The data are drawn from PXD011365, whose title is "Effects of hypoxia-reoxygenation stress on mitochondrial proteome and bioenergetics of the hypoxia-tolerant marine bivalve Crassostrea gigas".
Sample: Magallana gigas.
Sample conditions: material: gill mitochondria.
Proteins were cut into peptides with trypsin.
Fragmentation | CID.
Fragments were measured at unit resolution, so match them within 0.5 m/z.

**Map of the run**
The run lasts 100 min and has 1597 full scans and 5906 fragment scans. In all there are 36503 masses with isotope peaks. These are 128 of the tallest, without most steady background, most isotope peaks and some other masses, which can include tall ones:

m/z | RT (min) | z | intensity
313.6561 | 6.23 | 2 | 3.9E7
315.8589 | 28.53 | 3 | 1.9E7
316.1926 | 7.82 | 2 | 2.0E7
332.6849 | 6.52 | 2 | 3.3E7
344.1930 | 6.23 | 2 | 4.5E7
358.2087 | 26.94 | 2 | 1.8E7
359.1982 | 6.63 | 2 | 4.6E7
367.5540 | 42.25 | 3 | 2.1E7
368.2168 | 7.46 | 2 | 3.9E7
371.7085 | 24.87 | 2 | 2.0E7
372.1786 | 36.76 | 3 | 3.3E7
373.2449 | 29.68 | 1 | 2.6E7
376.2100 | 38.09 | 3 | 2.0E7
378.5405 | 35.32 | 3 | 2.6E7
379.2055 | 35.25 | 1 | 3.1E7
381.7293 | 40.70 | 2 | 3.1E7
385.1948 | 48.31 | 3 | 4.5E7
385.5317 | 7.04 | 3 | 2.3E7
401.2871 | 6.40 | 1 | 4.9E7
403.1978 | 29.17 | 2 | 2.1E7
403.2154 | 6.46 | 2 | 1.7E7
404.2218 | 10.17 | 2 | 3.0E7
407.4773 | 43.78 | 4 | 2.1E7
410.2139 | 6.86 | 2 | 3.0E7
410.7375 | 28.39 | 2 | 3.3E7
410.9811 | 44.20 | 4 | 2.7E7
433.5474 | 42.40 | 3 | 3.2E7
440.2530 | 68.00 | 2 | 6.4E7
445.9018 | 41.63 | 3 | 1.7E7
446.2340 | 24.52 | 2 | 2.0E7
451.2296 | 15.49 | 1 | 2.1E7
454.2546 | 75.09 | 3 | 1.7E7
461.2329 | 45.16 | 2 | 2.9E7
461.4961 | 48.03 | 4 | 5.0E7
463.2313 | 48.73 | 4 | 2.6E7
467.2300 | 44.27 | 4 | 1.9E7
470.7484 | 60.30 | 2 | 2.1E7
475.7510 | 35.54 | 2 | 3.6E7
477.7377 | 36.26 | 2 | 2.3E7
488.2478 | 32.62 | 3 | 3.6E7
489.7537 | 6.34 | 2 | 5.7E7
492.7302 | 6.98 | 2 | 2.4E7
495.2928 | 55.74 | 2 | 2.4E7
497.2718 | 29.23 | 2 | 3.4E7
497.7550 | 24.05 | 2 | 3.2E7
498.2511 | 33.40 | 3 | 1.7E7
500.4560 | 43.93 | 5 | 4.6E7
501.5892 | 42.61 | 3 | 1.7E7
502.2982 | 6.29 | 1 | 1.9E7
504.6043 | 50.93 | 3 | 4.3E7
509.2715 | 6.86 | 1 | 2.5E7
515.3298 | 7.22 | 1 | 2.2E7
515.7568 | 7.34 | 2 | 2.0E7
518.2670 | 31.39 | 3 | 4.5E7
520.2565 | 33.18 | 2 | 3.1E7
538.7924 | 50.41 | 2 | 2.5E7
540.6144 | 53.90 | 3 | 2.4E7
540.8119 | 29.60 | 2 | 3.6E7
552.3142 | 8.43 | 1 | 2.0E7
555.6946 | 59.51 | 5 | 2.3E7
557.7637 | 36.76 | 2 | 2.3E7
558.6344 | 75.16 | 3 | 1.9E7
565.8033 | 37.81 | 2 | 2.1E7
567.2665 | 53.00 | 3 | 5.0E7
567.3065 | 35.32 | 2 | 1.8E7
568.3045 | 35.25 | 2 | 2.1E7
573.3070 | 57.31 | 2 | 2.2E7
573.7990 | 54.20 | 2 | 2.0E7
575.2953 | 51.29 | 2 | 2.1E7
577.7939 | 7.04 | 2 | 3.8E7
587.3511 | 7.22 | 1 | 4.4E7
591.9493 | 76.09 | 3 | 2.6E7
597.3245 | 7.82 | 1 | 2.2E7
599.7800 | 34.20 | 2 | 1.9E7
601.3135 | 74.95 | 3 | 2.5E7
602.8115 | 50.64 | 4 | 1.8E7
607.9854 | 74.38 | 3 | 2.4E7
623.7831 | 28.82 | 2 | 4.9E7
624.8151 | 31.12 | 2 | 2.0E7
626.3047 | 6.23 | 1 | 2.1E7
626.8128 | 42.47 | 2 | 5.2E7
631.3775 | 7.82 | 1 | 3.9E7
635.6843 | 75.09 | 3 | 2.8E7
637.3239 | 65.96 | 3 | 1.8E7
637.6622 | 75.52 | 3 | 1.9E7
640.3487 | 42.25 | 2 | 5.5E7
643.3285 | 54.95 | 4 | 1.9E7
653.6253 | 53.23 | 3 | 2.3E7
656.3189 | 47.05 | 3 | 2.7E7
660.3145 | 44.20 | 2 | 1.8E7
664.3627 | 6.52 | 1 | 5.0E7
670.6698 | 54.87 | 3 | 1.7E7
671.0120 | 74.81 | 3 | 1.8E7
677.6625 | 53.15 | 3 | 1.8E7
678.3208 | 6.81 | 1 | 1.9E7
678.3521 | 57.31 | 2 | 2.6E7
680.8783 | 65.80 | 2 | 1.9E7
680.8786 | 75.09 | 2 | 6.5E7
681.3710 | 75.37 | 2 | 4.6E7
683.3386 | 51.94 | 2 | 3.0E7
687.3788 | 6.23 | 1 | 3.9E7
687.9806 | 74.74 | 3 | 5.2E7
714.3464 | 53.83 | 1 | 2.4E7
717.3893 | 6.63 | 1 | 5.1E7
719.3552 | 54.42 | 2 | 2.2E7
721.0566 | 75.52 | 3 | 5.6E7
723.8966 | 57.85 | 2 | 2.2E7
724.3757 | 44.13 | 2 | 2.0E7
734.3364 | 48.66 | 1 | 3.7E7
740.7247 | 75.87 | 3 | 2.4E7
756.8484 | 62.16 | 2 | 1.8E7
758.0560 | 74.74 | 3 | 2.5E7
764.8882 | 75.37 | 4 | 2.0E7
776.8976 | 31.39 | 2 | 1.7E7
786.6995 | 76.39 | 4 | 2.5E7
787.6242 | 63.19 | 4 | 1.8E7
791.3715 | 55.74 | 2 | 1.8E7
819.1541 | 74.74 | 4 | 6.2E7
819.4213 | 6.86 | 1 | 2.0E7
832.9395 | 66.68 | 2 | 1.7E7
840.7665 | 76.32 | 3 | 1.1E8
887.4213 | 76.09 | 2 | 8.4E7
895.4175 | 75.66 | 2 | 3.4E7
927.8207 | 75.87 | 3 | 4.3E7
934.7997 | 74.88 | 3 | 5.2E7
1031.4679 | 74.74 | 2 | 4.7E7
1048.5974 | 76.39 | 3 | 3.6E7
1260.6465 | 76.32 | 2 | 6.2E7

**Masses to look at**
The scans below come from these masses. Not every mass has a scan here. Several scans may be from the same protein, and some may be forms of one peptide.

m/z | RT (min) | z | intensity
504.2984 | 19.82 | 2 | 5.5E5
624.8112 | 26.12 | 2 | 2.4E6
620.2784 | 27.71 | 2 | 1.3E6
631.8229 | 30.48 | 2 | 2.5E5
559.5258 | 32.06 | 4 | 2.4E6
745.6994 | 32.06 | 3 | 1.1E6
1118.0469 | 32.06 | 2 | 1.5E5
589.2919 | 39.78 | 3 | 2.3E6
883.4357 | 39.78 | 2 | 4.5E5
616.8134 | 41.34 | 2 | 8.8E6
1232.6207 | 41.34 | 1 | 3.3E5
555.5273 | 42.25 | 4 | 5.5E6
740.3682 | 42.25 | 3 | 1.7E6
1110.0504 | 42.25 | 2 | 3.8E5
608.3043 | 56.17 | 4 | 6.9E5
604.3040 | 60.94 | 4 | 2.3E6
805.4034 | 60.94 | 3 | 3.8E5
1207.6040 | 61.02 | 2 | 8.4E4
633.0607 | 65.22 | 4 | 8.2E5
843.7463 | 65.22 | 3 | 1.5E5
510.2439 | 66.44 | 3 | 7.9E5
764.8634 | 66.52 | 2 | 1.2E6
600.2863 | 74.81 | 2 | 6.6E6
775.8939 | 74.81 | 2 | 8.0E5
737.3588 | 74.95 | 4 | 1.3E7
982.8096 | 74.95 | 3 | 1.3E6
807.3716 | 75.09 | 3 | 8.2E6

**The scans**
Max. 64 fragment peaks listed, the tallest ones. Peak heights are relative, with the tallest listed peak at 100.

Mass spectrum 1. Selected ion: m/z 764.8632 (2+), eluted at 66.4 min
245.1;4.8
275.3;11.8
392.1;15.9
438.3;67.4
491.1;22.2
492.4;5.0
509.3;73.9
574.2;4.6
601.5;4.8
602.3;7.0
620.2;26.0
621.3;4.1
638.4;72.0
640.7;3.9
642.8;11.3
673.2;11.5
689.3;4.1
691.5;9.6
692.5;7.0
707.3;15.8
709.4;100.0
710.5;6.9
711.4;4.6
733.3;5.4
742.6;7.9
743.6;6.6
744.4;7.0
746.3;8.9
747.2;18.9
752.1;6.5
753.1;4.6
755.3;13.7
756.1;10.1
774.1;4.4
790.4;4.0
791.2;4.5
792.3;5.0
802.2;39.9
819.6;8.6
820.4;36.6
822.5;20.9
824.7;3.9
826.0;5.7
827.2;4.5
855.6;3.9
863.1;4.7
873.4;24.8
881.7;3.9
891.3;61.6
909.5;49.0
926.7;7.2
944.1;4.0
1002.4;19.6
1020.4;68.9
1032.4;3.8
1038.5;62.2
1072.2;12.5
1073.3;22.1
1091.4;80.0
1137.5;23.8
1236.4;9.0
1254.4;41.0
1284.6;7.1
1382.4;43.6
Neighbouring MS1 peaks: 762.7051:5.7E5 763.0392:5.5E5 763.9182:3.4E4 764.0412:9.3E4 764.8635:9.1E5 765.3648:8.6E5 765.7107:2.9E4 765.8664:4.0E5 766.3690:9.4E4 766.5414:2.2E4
Shortlist:
- DEFVESLAEAYQK: 99%
Source protein: EF-hand domain-containing protein (A0A8W8IHX0, Magallana gigas)
Ions assigned: {"709.4": "y6", "1091.4": "b10", "509.3": "y4", "638.4": "y5", "1020.4": "b9", "438.3": "y3", "1038.5": "y9", "891.3": "b8", "909.5": "y8", "1382.4": "b12", "1254.4": "b11", "802.2": "b7-H2O", "820.4": "b7", "620.2": "b5", "873.4": "b8-H2O", "1137.5": "y10", "491.1": "b4", "1073.3": "b10-H2O", "822.5": "y7", "1002.4": "b9-H2O", "392.1": "b3", "707.3": "b6", "275.3": "y2", "642.8": "y11++", "1236.4": "b11-H2O", "1284.6": "y11", "602.3": "b5-H2O", "710.5": "y6 M+1", "792.3": "a7", "245.1": "b2", "689.3": "b6-H2O"}

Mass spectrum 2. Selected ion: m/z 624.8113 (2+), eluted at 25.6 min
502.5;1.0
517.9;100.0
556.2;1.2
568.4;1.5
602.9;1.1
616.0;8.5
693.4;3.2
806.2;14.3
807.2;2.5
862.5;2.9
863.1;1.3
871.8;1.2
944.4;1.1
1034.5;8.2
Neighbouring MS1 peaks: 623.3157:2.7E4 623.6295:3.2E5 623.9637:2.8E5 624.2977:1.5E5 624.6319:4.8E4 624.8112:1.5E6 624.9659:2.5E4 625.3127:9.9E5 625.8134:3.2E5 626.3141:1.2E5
Shortlist:
- ITPEDM(ox)QISAK: 90%
Source protein: EF-hand domain-containing protein (A0A8W8IHX0, Magallana gigas)
Ions assigned: {"517.9": "y9++", "616.0": "p-H2O++", "1034.5": "y9", "693.4": "y6", "556.2": "b5", "944.4": "b8"}

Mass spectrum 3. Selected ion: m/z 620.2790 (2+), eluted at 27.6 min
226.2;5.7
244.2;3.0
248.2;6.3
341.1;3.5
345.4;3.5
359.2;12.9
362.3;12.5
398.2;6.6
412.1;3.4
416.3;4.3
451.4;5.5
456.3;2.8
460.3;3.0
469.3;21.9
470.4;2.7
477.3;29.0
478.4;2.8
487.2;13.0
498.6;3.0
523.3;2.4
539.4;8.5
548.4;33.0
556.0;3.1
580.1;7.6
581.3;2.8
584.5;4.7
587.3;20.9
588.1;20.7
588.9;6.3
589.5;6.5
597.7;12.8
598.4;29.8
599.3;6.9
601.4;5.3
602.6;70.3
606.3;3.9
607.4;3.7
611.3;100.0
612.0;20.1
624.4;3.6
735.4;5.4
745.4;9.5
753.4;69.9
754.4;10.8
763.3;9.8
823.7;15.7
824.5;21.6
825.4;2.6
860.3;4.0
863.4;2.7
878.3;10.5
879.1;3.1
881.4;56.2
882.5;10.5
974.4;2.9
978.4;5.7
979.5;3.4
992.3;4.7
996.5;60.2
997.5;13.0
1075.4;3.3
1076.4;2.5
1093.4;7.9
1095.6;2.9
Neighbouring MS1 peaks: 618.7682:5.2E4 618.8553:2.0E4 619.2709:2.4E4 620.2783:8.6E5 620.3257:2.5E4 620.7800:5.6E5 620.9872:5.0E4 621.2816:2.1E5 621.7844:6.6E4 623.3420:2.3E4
Shortlist:
- GSVDGAEFDNTK: 99%
Source protein: EF-hand domain-containing protein (A0A8W8IHX0, Magallana gigas)
Ions assigned: {"611.3": "p-H2O++", "753.4": "y6", "996.5": "y9", "881.4": "y8", "548.4": "y10++", "598.4": "b7-H2O", "477.3": "y4", "469.3": "b6-H2O", "824.5": "y7", "997.5": "y9 M+1", "487.2": "b6", "359.2": "b4", "362.3": "y3", "754.4": "y6 M+1", "878.3": "b9", "882.5": "y8 M+1", "763.3": "b8", "745.4": "b8-H2O", "539.4": "y10-H2O++", "1093.4": "b11", "599.3": "b7-H2O M+1", "398.2": "b5-H2O", "248.2": "y2", "978.4": "y9-H2O", "226.2": "b3-H2O", "992.3": "b10", "416.3": "b5", "606.3": "y5-H2O", "624.4": "y5", "341.1": "b4-H2O", "979.5": "y9-H2O M+1", "1075.4": "b11-H2O", "460.3": "y4-NH3", "244.2": "b3", "974.4": "b10-H2O", "1095.6": "y10", "478.4": "y4 M+1", "470.4": "b6-H2O M+1", "863.4": "y8-H2O", "825.4": "y7 M+1"}

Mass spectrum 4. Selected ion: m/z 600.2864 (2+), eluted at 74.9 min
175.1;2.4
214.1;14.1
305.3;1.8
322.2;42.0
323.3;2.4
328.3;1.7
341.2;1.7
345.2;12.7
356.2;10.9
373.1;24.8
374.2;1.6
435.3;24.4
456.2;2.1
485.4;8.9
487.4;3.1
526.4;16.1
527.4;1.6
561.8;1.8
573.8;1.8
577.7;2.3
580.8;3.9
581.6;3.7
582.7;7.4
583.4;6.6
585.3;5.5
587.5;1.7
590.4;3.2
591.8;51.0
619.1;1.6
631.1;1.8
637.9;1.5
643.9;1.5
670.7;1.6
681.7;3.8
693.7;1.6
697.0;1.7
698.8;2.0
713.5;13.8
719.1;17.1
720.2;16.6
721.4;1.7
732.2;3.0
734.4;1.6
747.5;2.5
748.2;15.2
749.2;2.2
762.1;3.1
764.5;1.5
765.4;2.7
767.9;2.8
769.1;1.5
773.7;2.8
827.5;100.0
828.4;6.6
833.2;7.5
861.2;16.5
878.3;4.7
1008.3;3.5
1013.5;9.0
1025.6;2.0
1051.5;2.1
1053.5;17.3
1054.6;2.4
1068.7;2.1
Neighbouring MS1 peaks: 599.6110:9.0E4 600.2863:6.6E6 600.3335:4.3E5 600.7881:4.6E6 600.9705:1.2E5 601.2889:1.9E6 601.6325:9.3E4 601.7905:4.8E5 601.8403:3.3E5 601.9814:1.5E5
Shortlist:
- WWNDYIFR: 99%
Source protein: EF-hand domain-containing protein (A0A8W8IHX0, Magallana gigas)
Ions assigned: {"827.5": "y6", "322.2": "y2", "373.1": "b2", "435.3": "y3", "748.2": "b5-NH3", "713.5": "y5", "345.2": "a2", "356.2": "b2-NH3", "1013.5": "y7", "828.4": "y6 M+1", "585.3": "b4-NH3", "878.3": "b6", "487.4": "b3", "765.4": "b5", "747.5": "b5-H2O", "175.1": "y1", "749.2": "b5-NH3 M+1", "374.2": "b2 M+1"}

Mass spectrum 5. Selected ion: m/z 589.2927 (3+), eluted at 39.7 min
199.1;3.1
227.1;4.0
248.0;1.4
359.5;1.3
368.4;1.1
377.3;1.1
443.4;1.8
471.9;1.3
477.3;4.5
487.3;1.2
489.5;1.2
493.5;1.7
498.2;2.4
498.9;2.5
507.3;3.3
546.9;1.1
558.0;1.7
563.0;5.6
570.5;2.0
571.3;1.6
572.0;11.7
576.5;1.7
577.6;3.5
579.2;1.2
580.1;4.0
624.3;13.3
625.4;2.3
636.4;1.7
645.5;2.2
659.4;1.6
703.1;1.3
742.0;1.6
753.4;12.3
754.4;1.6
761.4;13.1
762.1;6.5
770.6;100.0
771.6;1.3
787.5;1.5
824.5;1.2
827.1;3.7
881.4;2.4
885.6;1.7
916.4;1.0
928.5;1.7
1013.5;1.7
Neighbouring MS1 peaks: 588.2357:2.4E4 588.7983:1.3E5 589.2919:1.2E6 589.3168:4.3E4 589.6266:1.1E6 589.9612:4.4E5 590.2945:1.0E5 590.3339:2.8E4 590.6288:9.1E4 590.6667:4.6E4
Against scan 3, the neutral mass is about 526.31 Da heavier. The peaks in common include scan 3's y4, y5, y6 and y8. Shifted by that mass: scan 3's b6 to 1013.5 (b11 here).
Shortlist:
- LIGDKGSVDGAEFDNTK: 99%
Source protein: EF-hand domain-containing protein (A0A8W8IHX0, Magallana gigas)
Ions assigned: {"770.6": "y15++", "624.3": "y5", "761.4": "y15-H2O++", "753.4": "y6", "572.0": "b12++", "563.0": "b12-H2O++", "477.3": "y4", "227.1": "b2", "827.1": "y16++", "507.3": "b11++", "199.1": "a2", "498.2": "b11-H2O++", "881.4": "y8", "625.4": "y5 M+1", "645.5": "b13++", "1013.5": "b11", "754.4": "y6 M+1"}

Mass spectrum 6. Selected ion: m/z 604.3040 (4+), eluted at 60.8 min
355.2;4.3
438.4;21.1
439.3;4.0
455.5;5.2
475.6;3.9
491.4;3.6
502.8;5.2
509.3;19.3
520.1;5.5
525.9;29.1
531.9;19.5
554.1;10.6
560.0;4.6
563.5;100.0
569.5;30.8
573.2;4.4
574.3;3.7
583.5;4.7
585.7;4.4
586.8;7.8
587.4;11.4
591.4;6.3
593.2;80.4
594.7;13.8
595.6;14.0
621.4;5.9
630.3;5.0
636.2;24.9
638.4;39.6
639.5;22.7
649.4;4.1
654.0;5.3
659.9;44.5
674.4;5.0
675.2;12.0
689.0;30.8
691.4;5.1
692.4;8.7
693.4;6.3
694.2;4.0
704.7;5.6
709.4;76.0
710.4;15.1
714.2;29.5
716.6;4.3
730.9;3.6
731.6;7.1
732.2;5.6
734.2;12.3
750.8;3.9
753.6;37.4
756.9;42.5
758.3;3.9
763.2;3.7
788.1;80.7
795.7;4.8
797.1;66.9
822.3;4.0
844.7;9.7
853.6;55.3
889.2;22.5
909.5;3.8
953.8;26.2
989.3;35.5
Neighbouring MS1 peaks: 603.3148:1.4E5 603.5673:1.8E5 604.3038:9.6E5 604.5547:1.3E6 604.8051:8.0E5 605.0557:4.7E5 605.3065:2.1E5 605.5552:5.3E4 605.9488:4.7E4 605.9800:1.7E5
Compared with scan 1, the neutral mass is about 885.48 Da heavier. Shared peaks include scan 1's y3, y4, y5, y6 and y8.
Shortlist:
- KGPGVSMTKDEFVESLAEAYQK: 99%
Source protein: EF-hand domain-containing protein (A0A8W8IHX0, Magallana gigas)
Ions assigned: {"788.1": "b15-H2O++", "593.2": "b17+++", "709.4": "y6", "797.1": "b15++", "853.6": "b16++", "638.4": "y5", "753.6": "b14++", "989.3": "b19++", "569.5": "y10++ or b16+++", "689.0": "b13++", "714.2": "b20+++", "953.8": "b18++", "636.2": "b18+++", "889.2": "b17++", "438.4": "y3", "531.9": "b15+++", "509.3": "y4", "710.4": "y6 M+1", "844.7": "b16-H2O++", "692.4": "y6-NH3 or y18+++", "621.4": "y5-NH3", "691.4": "y6-H2O", "355.2": "y6++", "909.5": "y8", "491.4": "y4-H2O"}

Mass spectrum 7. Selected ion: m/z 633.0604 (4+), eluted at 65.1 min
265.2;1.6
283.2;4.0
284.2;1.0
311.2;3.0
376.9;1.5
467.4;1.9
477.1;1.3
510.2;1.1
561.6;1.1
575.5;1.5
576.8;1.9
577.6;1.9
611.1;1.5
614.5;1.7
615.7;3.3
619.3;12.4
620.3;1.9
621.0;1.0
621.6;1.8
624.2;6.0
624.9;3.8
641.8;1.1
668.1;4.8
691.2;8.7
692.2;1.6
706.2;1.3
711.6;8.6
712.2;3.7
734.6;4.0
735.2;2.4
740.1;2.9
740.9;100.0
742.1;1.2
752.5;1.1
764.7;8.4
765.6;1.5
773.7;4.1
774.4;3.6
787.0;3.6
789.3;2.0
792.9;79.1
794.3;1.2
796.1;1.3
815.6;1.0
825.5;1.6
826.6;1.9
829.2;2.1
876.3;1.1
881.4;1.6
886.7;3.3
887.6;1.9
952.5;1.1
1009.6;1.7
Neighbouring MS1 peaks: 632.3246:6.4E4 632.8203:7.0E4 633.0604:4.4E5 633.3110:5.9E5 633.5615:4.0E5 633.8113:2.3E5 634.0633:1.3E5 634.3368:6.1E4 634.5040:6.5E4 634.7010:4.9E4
Shortlist:
- GPGVSMTKDEFVESLAEAYQKDK: 99%
Source protein: EF-hand domain-containing protein (A0A8W8IHX0, Magallana gigas)
Ions assigned: {"691.2": "y12++", "711.6": "y18+++", "764.7": "y13++", "773.7": "y20+++", "283.2": "a4", "624.9": "b12++", "886.7": "y15++", "311.2": "b4", "829.2": "y14++"}

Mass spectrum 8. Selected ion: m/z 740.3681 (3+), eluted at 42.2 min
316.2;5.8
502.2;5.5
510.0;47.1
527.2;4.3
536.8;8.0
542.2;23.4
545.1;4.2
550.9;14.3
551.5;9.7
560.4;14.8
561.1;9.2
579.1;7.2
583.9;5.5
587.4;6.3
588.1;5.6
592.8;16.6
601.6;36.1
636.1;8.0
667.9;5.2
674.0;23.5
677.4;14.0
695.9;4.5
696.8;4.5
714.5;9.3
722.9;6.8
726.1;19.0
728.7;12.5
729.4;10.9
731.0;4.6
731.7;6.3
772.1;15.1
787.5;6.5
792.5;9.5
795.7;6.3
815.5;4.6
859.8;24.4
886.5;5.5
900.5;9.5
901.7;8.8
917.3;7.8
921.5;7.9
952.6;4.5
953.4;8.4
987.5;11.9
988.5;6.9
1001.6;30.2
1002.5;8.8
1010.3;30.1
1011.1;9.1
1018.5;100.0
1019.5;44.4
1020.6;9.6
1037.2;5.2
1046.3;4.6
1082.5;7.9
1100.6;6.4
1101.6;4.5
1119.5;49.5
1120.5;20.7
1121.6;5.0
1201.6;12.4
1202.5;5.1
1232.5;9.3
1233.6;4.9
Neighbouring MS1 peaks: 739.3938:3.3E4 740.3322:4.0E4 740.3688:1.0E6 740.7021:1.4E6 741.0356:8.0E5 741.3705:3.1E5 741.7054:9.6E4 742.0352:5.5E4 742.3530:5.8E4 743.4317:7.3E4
Shortlist:
- SLDADKDNKITPEDMQISAK: 99%
Source protein: EF-hand domain-containing protein (A0A8W8IHX0, Magallana gigas)
Ions assigned: {"1018.5": "y9", "1119.5": "y10", "510.0": "y9++", "1019.5": "y9 M+1", "601.6": "b11++", "1001.6": "b18++", "1010.3": "y18++", "859.8": "y15++", "674.0": "y18+++", "1120.5": "y10 M+1", "592.8": "b11-NH3++ or b11-H2O++", "772.1": "b14++", "560.4": "y10++", "550.9": "b10++", "677.4": "y6", "1201.6": "b11", "987.5": "b9", "792.5": "y7", "714.5": "b13++", "1232.5": "y11", "921.5": "y8", "1082.5": "b10-H2O", "917.3": "y16++", "988.5": "b9 M+1", "1100.6": "b10", "795.7": "y14++", "316.2": "b3", "502.2": "b5", "1037.2": "b19++", "1202.5": "b11 M+1", "1233.6": "y11 M+1", "952.6": "y17++"}

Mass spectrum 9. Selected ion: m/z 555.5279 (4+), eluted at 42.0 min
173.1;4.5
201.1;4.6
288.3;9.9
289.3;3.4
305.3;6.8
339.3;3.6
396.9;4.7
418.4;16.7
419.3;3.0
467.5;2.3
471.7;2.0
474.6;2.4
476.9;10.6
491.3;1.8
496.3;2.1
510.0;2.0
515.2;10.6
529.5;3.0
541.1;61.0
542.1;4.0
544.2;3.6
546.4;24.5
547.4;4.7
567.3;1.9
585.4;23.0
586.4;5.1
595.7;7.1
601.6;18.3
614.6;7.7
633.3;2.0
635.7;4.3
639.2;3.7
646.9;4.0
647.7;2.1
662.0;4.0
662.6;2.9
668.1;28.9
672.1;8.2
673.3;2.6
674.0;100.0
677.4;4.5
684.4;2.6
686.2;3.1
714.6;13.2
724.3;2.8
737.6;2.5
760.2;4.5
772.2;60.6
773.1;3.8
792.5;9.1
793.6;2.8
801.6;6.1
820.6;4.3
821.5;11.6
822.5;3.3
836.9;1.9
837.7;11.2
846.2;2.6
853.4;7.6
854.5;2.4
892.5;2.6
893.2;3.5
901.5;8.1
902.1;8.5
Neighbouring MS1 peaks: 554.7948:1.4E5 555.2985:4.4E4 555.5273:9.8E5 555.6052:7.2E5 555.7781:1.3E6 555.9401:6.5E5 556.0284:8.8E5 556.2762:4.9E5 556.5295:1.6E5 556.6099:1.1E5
Same neutral mass as scan 8, in a different charge state and at about the same time. The peaks in common include that scan's b13++, b14++, y6, y7 and y18+++.
Shortlist:
- SLDADKDNKITPEDMQISAK: 99%
Source protein: EF-hand domain-containing protein (A0A8W8IHX0, Magallana gigas)
Ions assigned: {"674.0": "y18+++", "772.2": "b14++", "546.4": "y5", "601.6": "b11++ or b16+++", "418.4": "y4", "714.6": "b13++", "837.7": "b15++", "476.9": "b13+++", "515.2": "b14+++", "288.3": "a3 or y3-NH3", "792.5": "y7", "672.1": "y12-H2O++", "901.5": "b16++", "305.3": "y3", "547.4": "y5 M+1", "173.1": "a2", "677.4": "y6", "419.3": "y4 M+1", "793.6": "y7 M+1"}

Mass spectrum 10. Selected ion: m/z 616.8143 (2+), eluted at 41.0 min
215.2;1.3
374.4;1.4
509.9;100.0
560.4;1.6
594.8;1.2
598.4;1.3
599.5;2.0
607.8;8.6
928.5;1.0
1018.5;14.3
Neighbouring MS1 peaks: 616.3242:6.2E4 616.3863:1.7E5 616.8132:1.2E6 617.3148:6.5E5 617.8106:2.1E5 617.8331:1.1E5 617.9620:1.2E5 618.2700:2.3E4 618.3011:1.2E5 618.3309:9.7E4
Compared with scan 2, the neutral mass is about 15.99 Da lighter. Moved by the same mass, divided by the ion's charge: scan 2's b8 to 928.5, y9 to 1018.5, y9++ to 509.9.
Shortlist:
- ITPEDMQISAK: 90%
Source protein: EF-hand domain-containing protein (A0A8W8IHX0, Magallana gigas)
Ions assigned: {"509.9": "y9++", "1018.5": "y9", "607.8": "p-H2O++", "215.2": "b2", "928.5": "b8"}

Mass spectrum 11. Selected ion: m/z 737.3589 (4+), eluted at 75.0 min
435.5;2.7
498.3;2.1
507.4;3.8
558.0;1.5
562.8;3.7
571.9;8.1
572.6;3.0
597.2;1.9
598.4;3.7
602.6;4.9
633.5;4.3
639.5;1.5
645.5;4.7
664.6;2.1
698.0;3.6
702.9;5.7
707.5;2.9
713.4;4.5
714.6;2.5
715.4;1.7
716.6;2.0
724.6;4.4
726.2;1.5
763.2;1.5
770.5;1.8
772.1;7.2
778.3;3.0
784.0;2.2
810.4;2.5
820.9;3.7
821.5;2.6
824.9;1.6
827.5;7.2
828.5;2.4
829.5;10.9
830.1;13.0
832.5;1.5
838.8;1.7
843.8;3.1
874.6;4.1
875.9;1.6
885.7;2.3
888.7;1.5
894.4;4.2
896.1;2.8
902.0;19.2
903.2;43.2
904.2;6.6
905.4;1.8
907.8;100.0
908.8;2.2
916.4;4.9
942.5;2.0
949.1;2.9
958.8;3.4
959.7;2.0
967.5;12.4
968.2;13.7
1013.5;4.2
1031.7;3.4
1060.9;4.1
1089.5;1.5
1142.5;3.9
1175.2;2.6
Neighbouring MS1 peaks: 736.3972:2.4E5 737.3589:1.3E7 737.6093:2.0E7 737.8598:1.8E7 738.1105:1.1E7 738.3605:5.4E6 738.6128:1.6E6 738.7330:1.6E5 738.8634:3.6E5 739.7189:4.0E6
Shortlist:
- LIGDKGSVDGAEFDNTKWWNDYIFR: 99%
Source protein: EF-hand domain-containing protein (A0A8W8IHX0, Magallana gigas)
Ions assigned: {"907.8": "y23+++", "903.2": "y13++", "967.5": "y14++ or b18++", "829.5": "y12++", "571.9": "b12++", "827.5": "y6", "702.9": "b14++", "713.4": "y5", "874.6": "b17++", "598.4": "y4", "1175.2": "b21++", "714.6": "y5 M+1", "828.5": "y6 M+1", "942.5": "b10"}

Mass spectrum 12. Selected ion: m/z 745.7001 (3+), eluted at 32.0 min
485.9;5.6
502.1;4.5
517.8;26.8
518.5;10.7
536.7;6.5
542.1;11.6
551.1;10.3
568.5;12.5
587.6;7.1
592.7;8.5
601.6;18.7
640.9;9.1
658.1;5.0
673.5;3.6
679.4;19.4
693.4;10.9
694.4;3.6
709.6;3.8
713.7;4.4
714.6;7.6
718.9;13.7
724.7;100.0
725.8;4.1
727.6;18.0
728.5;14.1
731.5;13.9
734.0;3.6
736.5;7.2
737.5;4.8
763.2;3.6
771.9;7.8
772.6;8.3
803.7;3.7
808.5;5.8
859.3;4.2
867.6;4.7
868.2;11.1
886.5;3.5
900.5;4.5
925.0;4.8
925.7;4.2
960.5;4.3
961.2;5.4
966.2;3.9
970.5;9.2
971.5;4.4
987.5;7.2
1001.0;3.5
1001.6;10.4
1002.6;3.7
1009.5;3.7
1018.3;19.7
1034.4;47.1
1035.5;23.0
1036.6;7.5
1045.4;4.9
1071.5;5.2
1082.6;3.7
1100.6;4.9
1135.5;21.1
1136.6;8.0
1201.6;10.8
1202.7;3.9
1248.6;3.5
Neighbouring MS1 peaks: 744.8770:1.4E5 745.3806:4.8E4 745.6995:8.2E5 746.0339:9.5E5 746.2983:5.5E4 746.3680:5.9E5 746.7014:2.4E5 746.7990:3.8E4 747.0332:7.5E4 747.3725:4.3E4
Compared with scan 9, the neutral mass is about 16.00 Da heavier. Shared peaks include scan 9's b13++ and b14++. Moved by the same mass: scan 9's y6 to 693.4, y7 to 808.5.
Shortlist:
- SLDADKDNKITPEDM(ox)QISAK: 99%
Source protein: EF-hand domain-containing protein (A0A8W8IHX0, Magallana gigas)
Ions assigned: {"1034.4": "y9", "517.8": "y9++", "1035.5": "y9 M+1", "1135.5": "y10", "1018.3": "y18++", "601.6": "b11++", "568.5": "y10++", "693.4": "y6", "1201.6": "b11", "551.1": "b10++", "970.5": "b9-NH3", "640.9": "y17+++ or b12-H2O++", "1136.6": "y10 M+1", "771.9": "b14++", "714.6": "b13++", "987.5": "b9", "808.5": "y7", "1100.6": "b10", "925.0": "y16++", "867.6": "y15++", "502.1": "b5", "971.5": "b9-NH3 M+1", "960.5": "y17++", "859.3": "b8", "966.2": "b17++", "1202.7": "b11 M+1", "1082.6": "b10-H2O", "694.4": "y6 M+1", "1248.6": "y11"}

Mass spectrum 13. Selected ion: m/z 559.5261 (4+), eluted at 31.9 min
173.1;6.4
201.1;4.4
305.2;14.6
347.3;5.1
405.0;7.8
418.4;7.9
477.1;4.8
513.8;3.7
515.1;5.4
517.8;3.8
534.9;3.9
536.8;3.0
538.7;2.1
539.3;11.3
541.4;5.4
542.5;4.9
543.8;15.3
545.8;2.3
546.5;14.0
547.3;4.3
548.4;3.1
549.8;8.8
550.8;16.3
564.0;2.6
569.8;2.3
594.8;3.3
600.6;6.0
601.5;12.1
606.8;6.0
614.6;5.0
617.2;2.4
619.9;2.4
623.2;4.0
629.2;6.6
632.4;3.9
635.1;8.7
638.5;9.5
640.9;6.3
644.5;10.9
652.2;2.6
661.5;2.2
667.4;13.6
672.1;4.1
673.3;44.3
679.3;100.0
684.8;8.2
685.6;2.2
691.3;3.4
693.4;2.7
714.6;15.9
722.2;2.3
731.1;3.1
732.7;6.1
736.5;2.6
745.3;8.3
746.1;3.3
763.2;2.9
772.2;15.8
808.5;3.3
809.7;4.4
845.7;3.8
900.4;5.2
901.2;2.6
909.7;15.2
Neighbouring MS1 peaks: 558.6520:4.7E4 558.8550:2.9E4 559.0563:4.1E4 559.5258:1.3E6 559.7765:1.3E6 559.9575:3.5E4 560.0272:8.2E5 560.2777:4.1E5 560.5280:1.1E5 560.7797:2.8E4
Same neutral mass as scan 12, in a different charge state and at about the same time. The peaks in common include that scan's b10++, b11++, b13++, b14++, y6 and y7.
Shortlist:
- SLDADKDNKITPEDM(ox)QISAK: 99%
Source protein: EF-hand domain-containing protein (A0A8W8IHX0, Magallana gigas)
Ions assigned: {"679.3": "y18+++", "673.3": "b18+++ or y18-H2O+++", "550.8": "b10++", "714.6": "b13++", "772.2": "b14++", "909.7": "b16++", "305.2": "y3", "546.5": "y5", "601.5": "b11++", "644.5": "b17+++", "745.3": "b7", "418.4": "y4", "547.3": "y5 M+1", "808.5": "y7", "693.4": "y6"}

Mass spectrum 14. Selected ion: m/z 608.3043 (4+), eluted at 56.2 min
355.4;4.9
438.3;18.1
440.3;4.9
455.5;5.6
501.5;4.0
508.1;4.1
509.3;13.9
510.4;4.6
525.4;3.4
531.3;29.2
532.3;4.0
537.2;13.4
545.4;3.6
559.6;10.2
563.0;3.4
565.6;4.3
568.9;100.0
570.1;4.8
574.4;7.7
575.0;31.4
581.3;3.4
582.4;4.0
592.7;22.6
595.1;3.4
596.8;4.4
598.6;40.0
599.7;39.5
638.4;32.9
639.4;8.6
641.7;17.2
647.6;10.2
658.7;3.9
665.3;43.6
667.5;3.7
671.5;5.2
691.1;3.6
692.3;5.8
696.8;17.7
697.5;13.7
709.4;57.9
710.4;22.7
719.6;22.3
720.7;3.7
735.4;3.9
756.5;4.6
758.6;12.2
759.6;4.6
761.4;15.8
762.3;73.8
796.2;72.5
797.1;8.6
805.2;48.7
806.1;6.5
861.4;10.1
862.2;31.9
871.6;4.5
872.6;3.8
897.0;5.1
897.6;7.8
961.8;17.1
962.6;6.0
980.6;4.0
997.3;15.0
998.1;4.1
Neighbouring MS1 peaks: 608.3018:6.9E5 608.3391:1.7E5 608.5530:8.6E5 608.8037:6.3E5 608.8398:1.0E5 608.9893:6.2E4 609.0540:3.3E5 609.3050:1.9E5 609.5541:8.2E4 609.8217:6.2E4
Against scan 6, the neutral mass is about 16.00 Da heavier. The peaks in common include scan 6's y3, y5 and y6. Shifted by that mass, divided by the ion's charge: scan 6's b13++ to 696.8, b14++ to 761.4, b15++ to 805.2, b15+++ to 537.2, b16++ to 861.4.
Shortlist:
- KGPGVSM(ox)TKDEFVESLAEAYQK: 98%
Source protein: EF-hand domain-containing protein (A0A8W8IHX0, Magallana gigas)
Ions assigned: {"709.4": "y6", "805.2": "b15++", "665.3": "b19+++", "598.6": "b17+++", "638.4": "y5", "575.0": "b16+++", "710.4": "y6 M+1", "719.6": "b20+++", "438.3": "y3", "696.8": "b13++", "641.7": "b18+++", "961.8": "b18++", "761.4": "b14++", "997.3": "b19++", "537.2": "b15+++", "647.6": "b12++", "861.4": "b16++", "639.4": "y5 M+1", "897.0": "b17++"}

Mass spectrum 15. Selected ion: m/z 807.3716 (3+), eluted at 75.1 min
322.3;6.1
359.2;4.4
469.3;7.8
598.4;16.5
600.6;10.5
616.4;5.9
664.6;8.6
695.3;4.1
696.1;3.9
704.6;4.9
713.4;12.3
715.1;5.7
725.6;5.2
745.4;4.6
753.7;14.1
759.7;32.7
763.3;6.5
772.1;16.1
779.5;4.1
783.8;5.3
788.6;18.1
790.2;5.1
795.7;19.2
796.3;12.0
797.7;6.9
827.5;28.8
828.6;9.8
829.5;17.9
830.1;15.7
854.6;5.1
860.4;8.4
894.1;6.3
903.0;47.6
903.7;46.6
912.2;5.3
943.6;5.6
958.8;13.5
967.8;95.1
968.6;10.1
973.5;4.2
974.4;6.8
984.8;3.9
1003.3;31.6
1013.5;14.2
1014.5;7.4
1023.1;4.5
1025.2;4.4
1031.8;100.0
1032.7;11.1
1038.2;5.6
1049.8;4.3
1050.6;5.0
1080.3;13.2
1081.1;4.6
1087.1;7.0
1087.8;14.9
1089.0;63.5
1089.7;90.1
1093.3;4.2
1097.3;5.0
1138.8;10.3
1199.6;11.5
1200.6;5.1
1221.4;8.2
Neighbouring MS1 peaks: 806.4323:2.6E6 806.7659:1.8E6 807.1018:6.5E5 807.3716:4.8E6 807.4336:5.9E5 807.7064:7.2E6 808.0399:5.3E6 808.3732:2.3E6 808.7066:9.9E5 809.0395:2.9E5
Against scan 11, this peptide measures about 526.31 Da lighter. Recurring here: that scan's y4, y5, y6, y12++ and y13++.
Shortlist:
- GSVDGAEFDNTKWWNDYIFR: 99%
Source protein: EF-hand domain-containing protein (A0A8W8IHX0, Magallana gigas)
Ions assigned: {"1031.8": "y16++", "967.8": "y14++", "1089.0": "y17++", "903.0": "y13++", "759.7": "y18+++", "1003.3": "y15++", "827.5": "y6", "788.6": "y19+++ or b14-H2O++", "829.5": "y12++", "598.4": "y4", "772.1": "y11++", "1013.5": "y7", "713.4": "y5", "1199.6": "y8", "600.6": "y8++", "1138.8": "y18++", "828.6": "y6 M+1", "664.6": "y9++", "860.4": "b9-H2O", "1221.4": "b12", "469.3": "b6-H2O", "1014.5": "y7 M+1", "763.3": "b8", "322.3": "y2", "616.4": "b7", "854.6": "b15++", "1200.6": "y8 M+1", "745.4": "b8-H2O", "359.2": "b4"}

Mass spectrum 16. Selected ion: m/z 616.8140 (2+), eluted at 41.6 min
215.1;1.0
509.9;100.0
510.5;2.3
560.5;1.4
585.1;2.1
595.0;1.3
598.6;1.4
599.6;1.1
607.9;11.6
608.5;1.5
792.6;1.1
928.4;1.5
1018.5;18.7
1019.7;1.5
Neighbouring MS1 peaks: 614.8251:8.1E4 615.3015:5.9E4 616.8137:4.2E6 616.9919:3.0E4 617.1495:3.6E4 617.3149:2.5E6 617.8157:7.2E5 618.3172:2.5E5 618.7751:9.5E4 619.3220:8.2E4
Same precursor as scan 10. The peaks in common include that scan's b2, b8, y9 and y9++.
Shortlist:
- ITPEDMQISAK: 90%
Source protein: EF-hand domain-containing protein (A0A8W8IHX0, Magallana gigas)
Ions assigned: {"509.9": "y9++", "1018.5": "y9", "607.9": "p-H2O++", "1019.7": "y9 M+1", "928.4": "b8", "215.1": "b2"}

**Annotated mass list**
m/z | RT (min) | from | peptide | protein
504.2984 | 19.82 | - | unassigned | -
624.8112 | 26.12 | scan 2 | ITPEDM(ox)QISAK | EF-hand domain-containing protein (A0A8W8IHX0)
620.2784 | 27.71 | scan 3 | GSVDGAEFDNTK | EF-hand domain-containing protein (A0A8W8IHX0)
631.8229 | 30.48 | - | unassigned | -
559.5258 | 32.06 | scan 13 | SLDADKDNKITPEDM(ox)QISAK | EF-hand domain-containing protein (A0A8W8IHX0)
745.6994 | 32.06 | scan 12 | SLDADKDNKITPEDM(ox)QISAK | EF-hand domain-containing protein (A0A8W8IHX0)
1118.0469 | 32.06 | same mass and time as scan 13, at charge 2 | SLDADKDNKITPEDM(ox)QISAK | EF-hand domain-containing protein (A0A8W8IHX0)
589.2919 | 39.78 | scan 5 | LIGDKGSVDGAEFDNTK | EF-hand domain-containing protein (A0A8W8IHX0)
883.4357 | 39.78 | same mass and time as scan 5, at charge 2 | LIGDKGSVDGAEFDNTK | EF-hand domain-containing protein (A0A8W8IHX0)
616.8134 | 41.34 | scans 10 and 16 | ITPEDMQISAK | EF-hand domain-containing protein (A0A8W8IHX0)
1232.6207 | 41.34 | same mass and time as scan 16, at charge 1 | ITPEDMQISAK | EF-hand domain-containing protein (A0A8W8IHX0)
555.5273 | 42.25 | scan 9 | SLDADKDNKITPEDMQISAK | EF-hand domain-containing protein (A0A8W8IHX0)
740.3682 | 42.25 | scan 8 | SLDADKDNKITPEDMQISAK | EF-hand domain-containing protein (A0A8W8IHX0)
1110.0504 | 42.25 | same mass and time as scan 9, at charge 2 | SLDADKDNKITPEDMQISAK | EF-hand domain-containing protein (A0A8W8IHX0)
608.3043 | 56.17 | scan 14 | KGPGVSM(ox)TKDEFVESLAEAYQK | EF-hand domain-containing protein (A0A8W8IHX0)
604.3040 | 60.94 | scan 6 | KGPGVSMTKDEFVESLAEAYQK | EF-hand domain-containing protein (A0A8W8IHX0)
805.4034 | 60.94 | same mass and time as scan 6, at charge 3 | KGPGVSMTKDEFVESLAEAYQK | EF-hand domain-containing protein (A0A8W8IHX0)
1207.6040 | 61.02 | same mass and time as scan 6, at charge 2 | KGPGVSMTKDEFVESLAEAYQK | EF-hand domain-containing protein (A0A8W8IHX0)
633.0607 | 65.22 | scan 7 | GPGVSMTKDEFVESLAEAYQKDK | EF-hand domain-containing protein (A0A8W8IHX0)
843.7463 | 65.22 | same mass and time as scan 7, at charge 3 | GPGVSMTKDEFVESLAEAYQKDK | EF-hand domain-containing protein (A0A8W8IHX0)
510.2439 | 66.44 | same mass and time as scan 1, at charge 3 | DEFVESLAEAYQK | EF-hand domain-containing protein (A0A8W8IHX0)
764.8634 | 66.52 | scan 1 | DEFVESLAEAYQK | EF-hand domain-containing protein (A0A8W8IHX0)
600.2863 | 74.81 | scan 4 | WWNDYIFR | EF-hand domain-containing protein (A0A8W8IHX0)
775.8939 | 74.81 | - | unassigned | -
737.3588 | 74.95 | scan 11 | LIGDKGSVDGAEFDNTKWWNDYIFR | EF-hand domain-containing protein (A0A8W8IHX0)
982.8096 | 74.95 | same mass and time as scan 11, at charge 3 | LIGDKGSVDGAEFDNTKWWNDYIFR | EF-hand domain-containing protein (A0A8W8IHX0)
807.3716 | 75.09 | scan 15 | GSVDGAEFDNTKWWNDYIFR | EF-hand domain-containing protein (A0A8W8IHX0)

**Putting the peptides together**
- Scans 1, 2, 3, 4, 5, 6, 7, 8, 9, 10, 11, 12, 13, 14, 15 and 16: 10 peptides of EF-hand domain-containing protein (A0A8W8IHX0, Magallana gigas). These scans cover residues 52-71 and 79-127 of its 217 residues.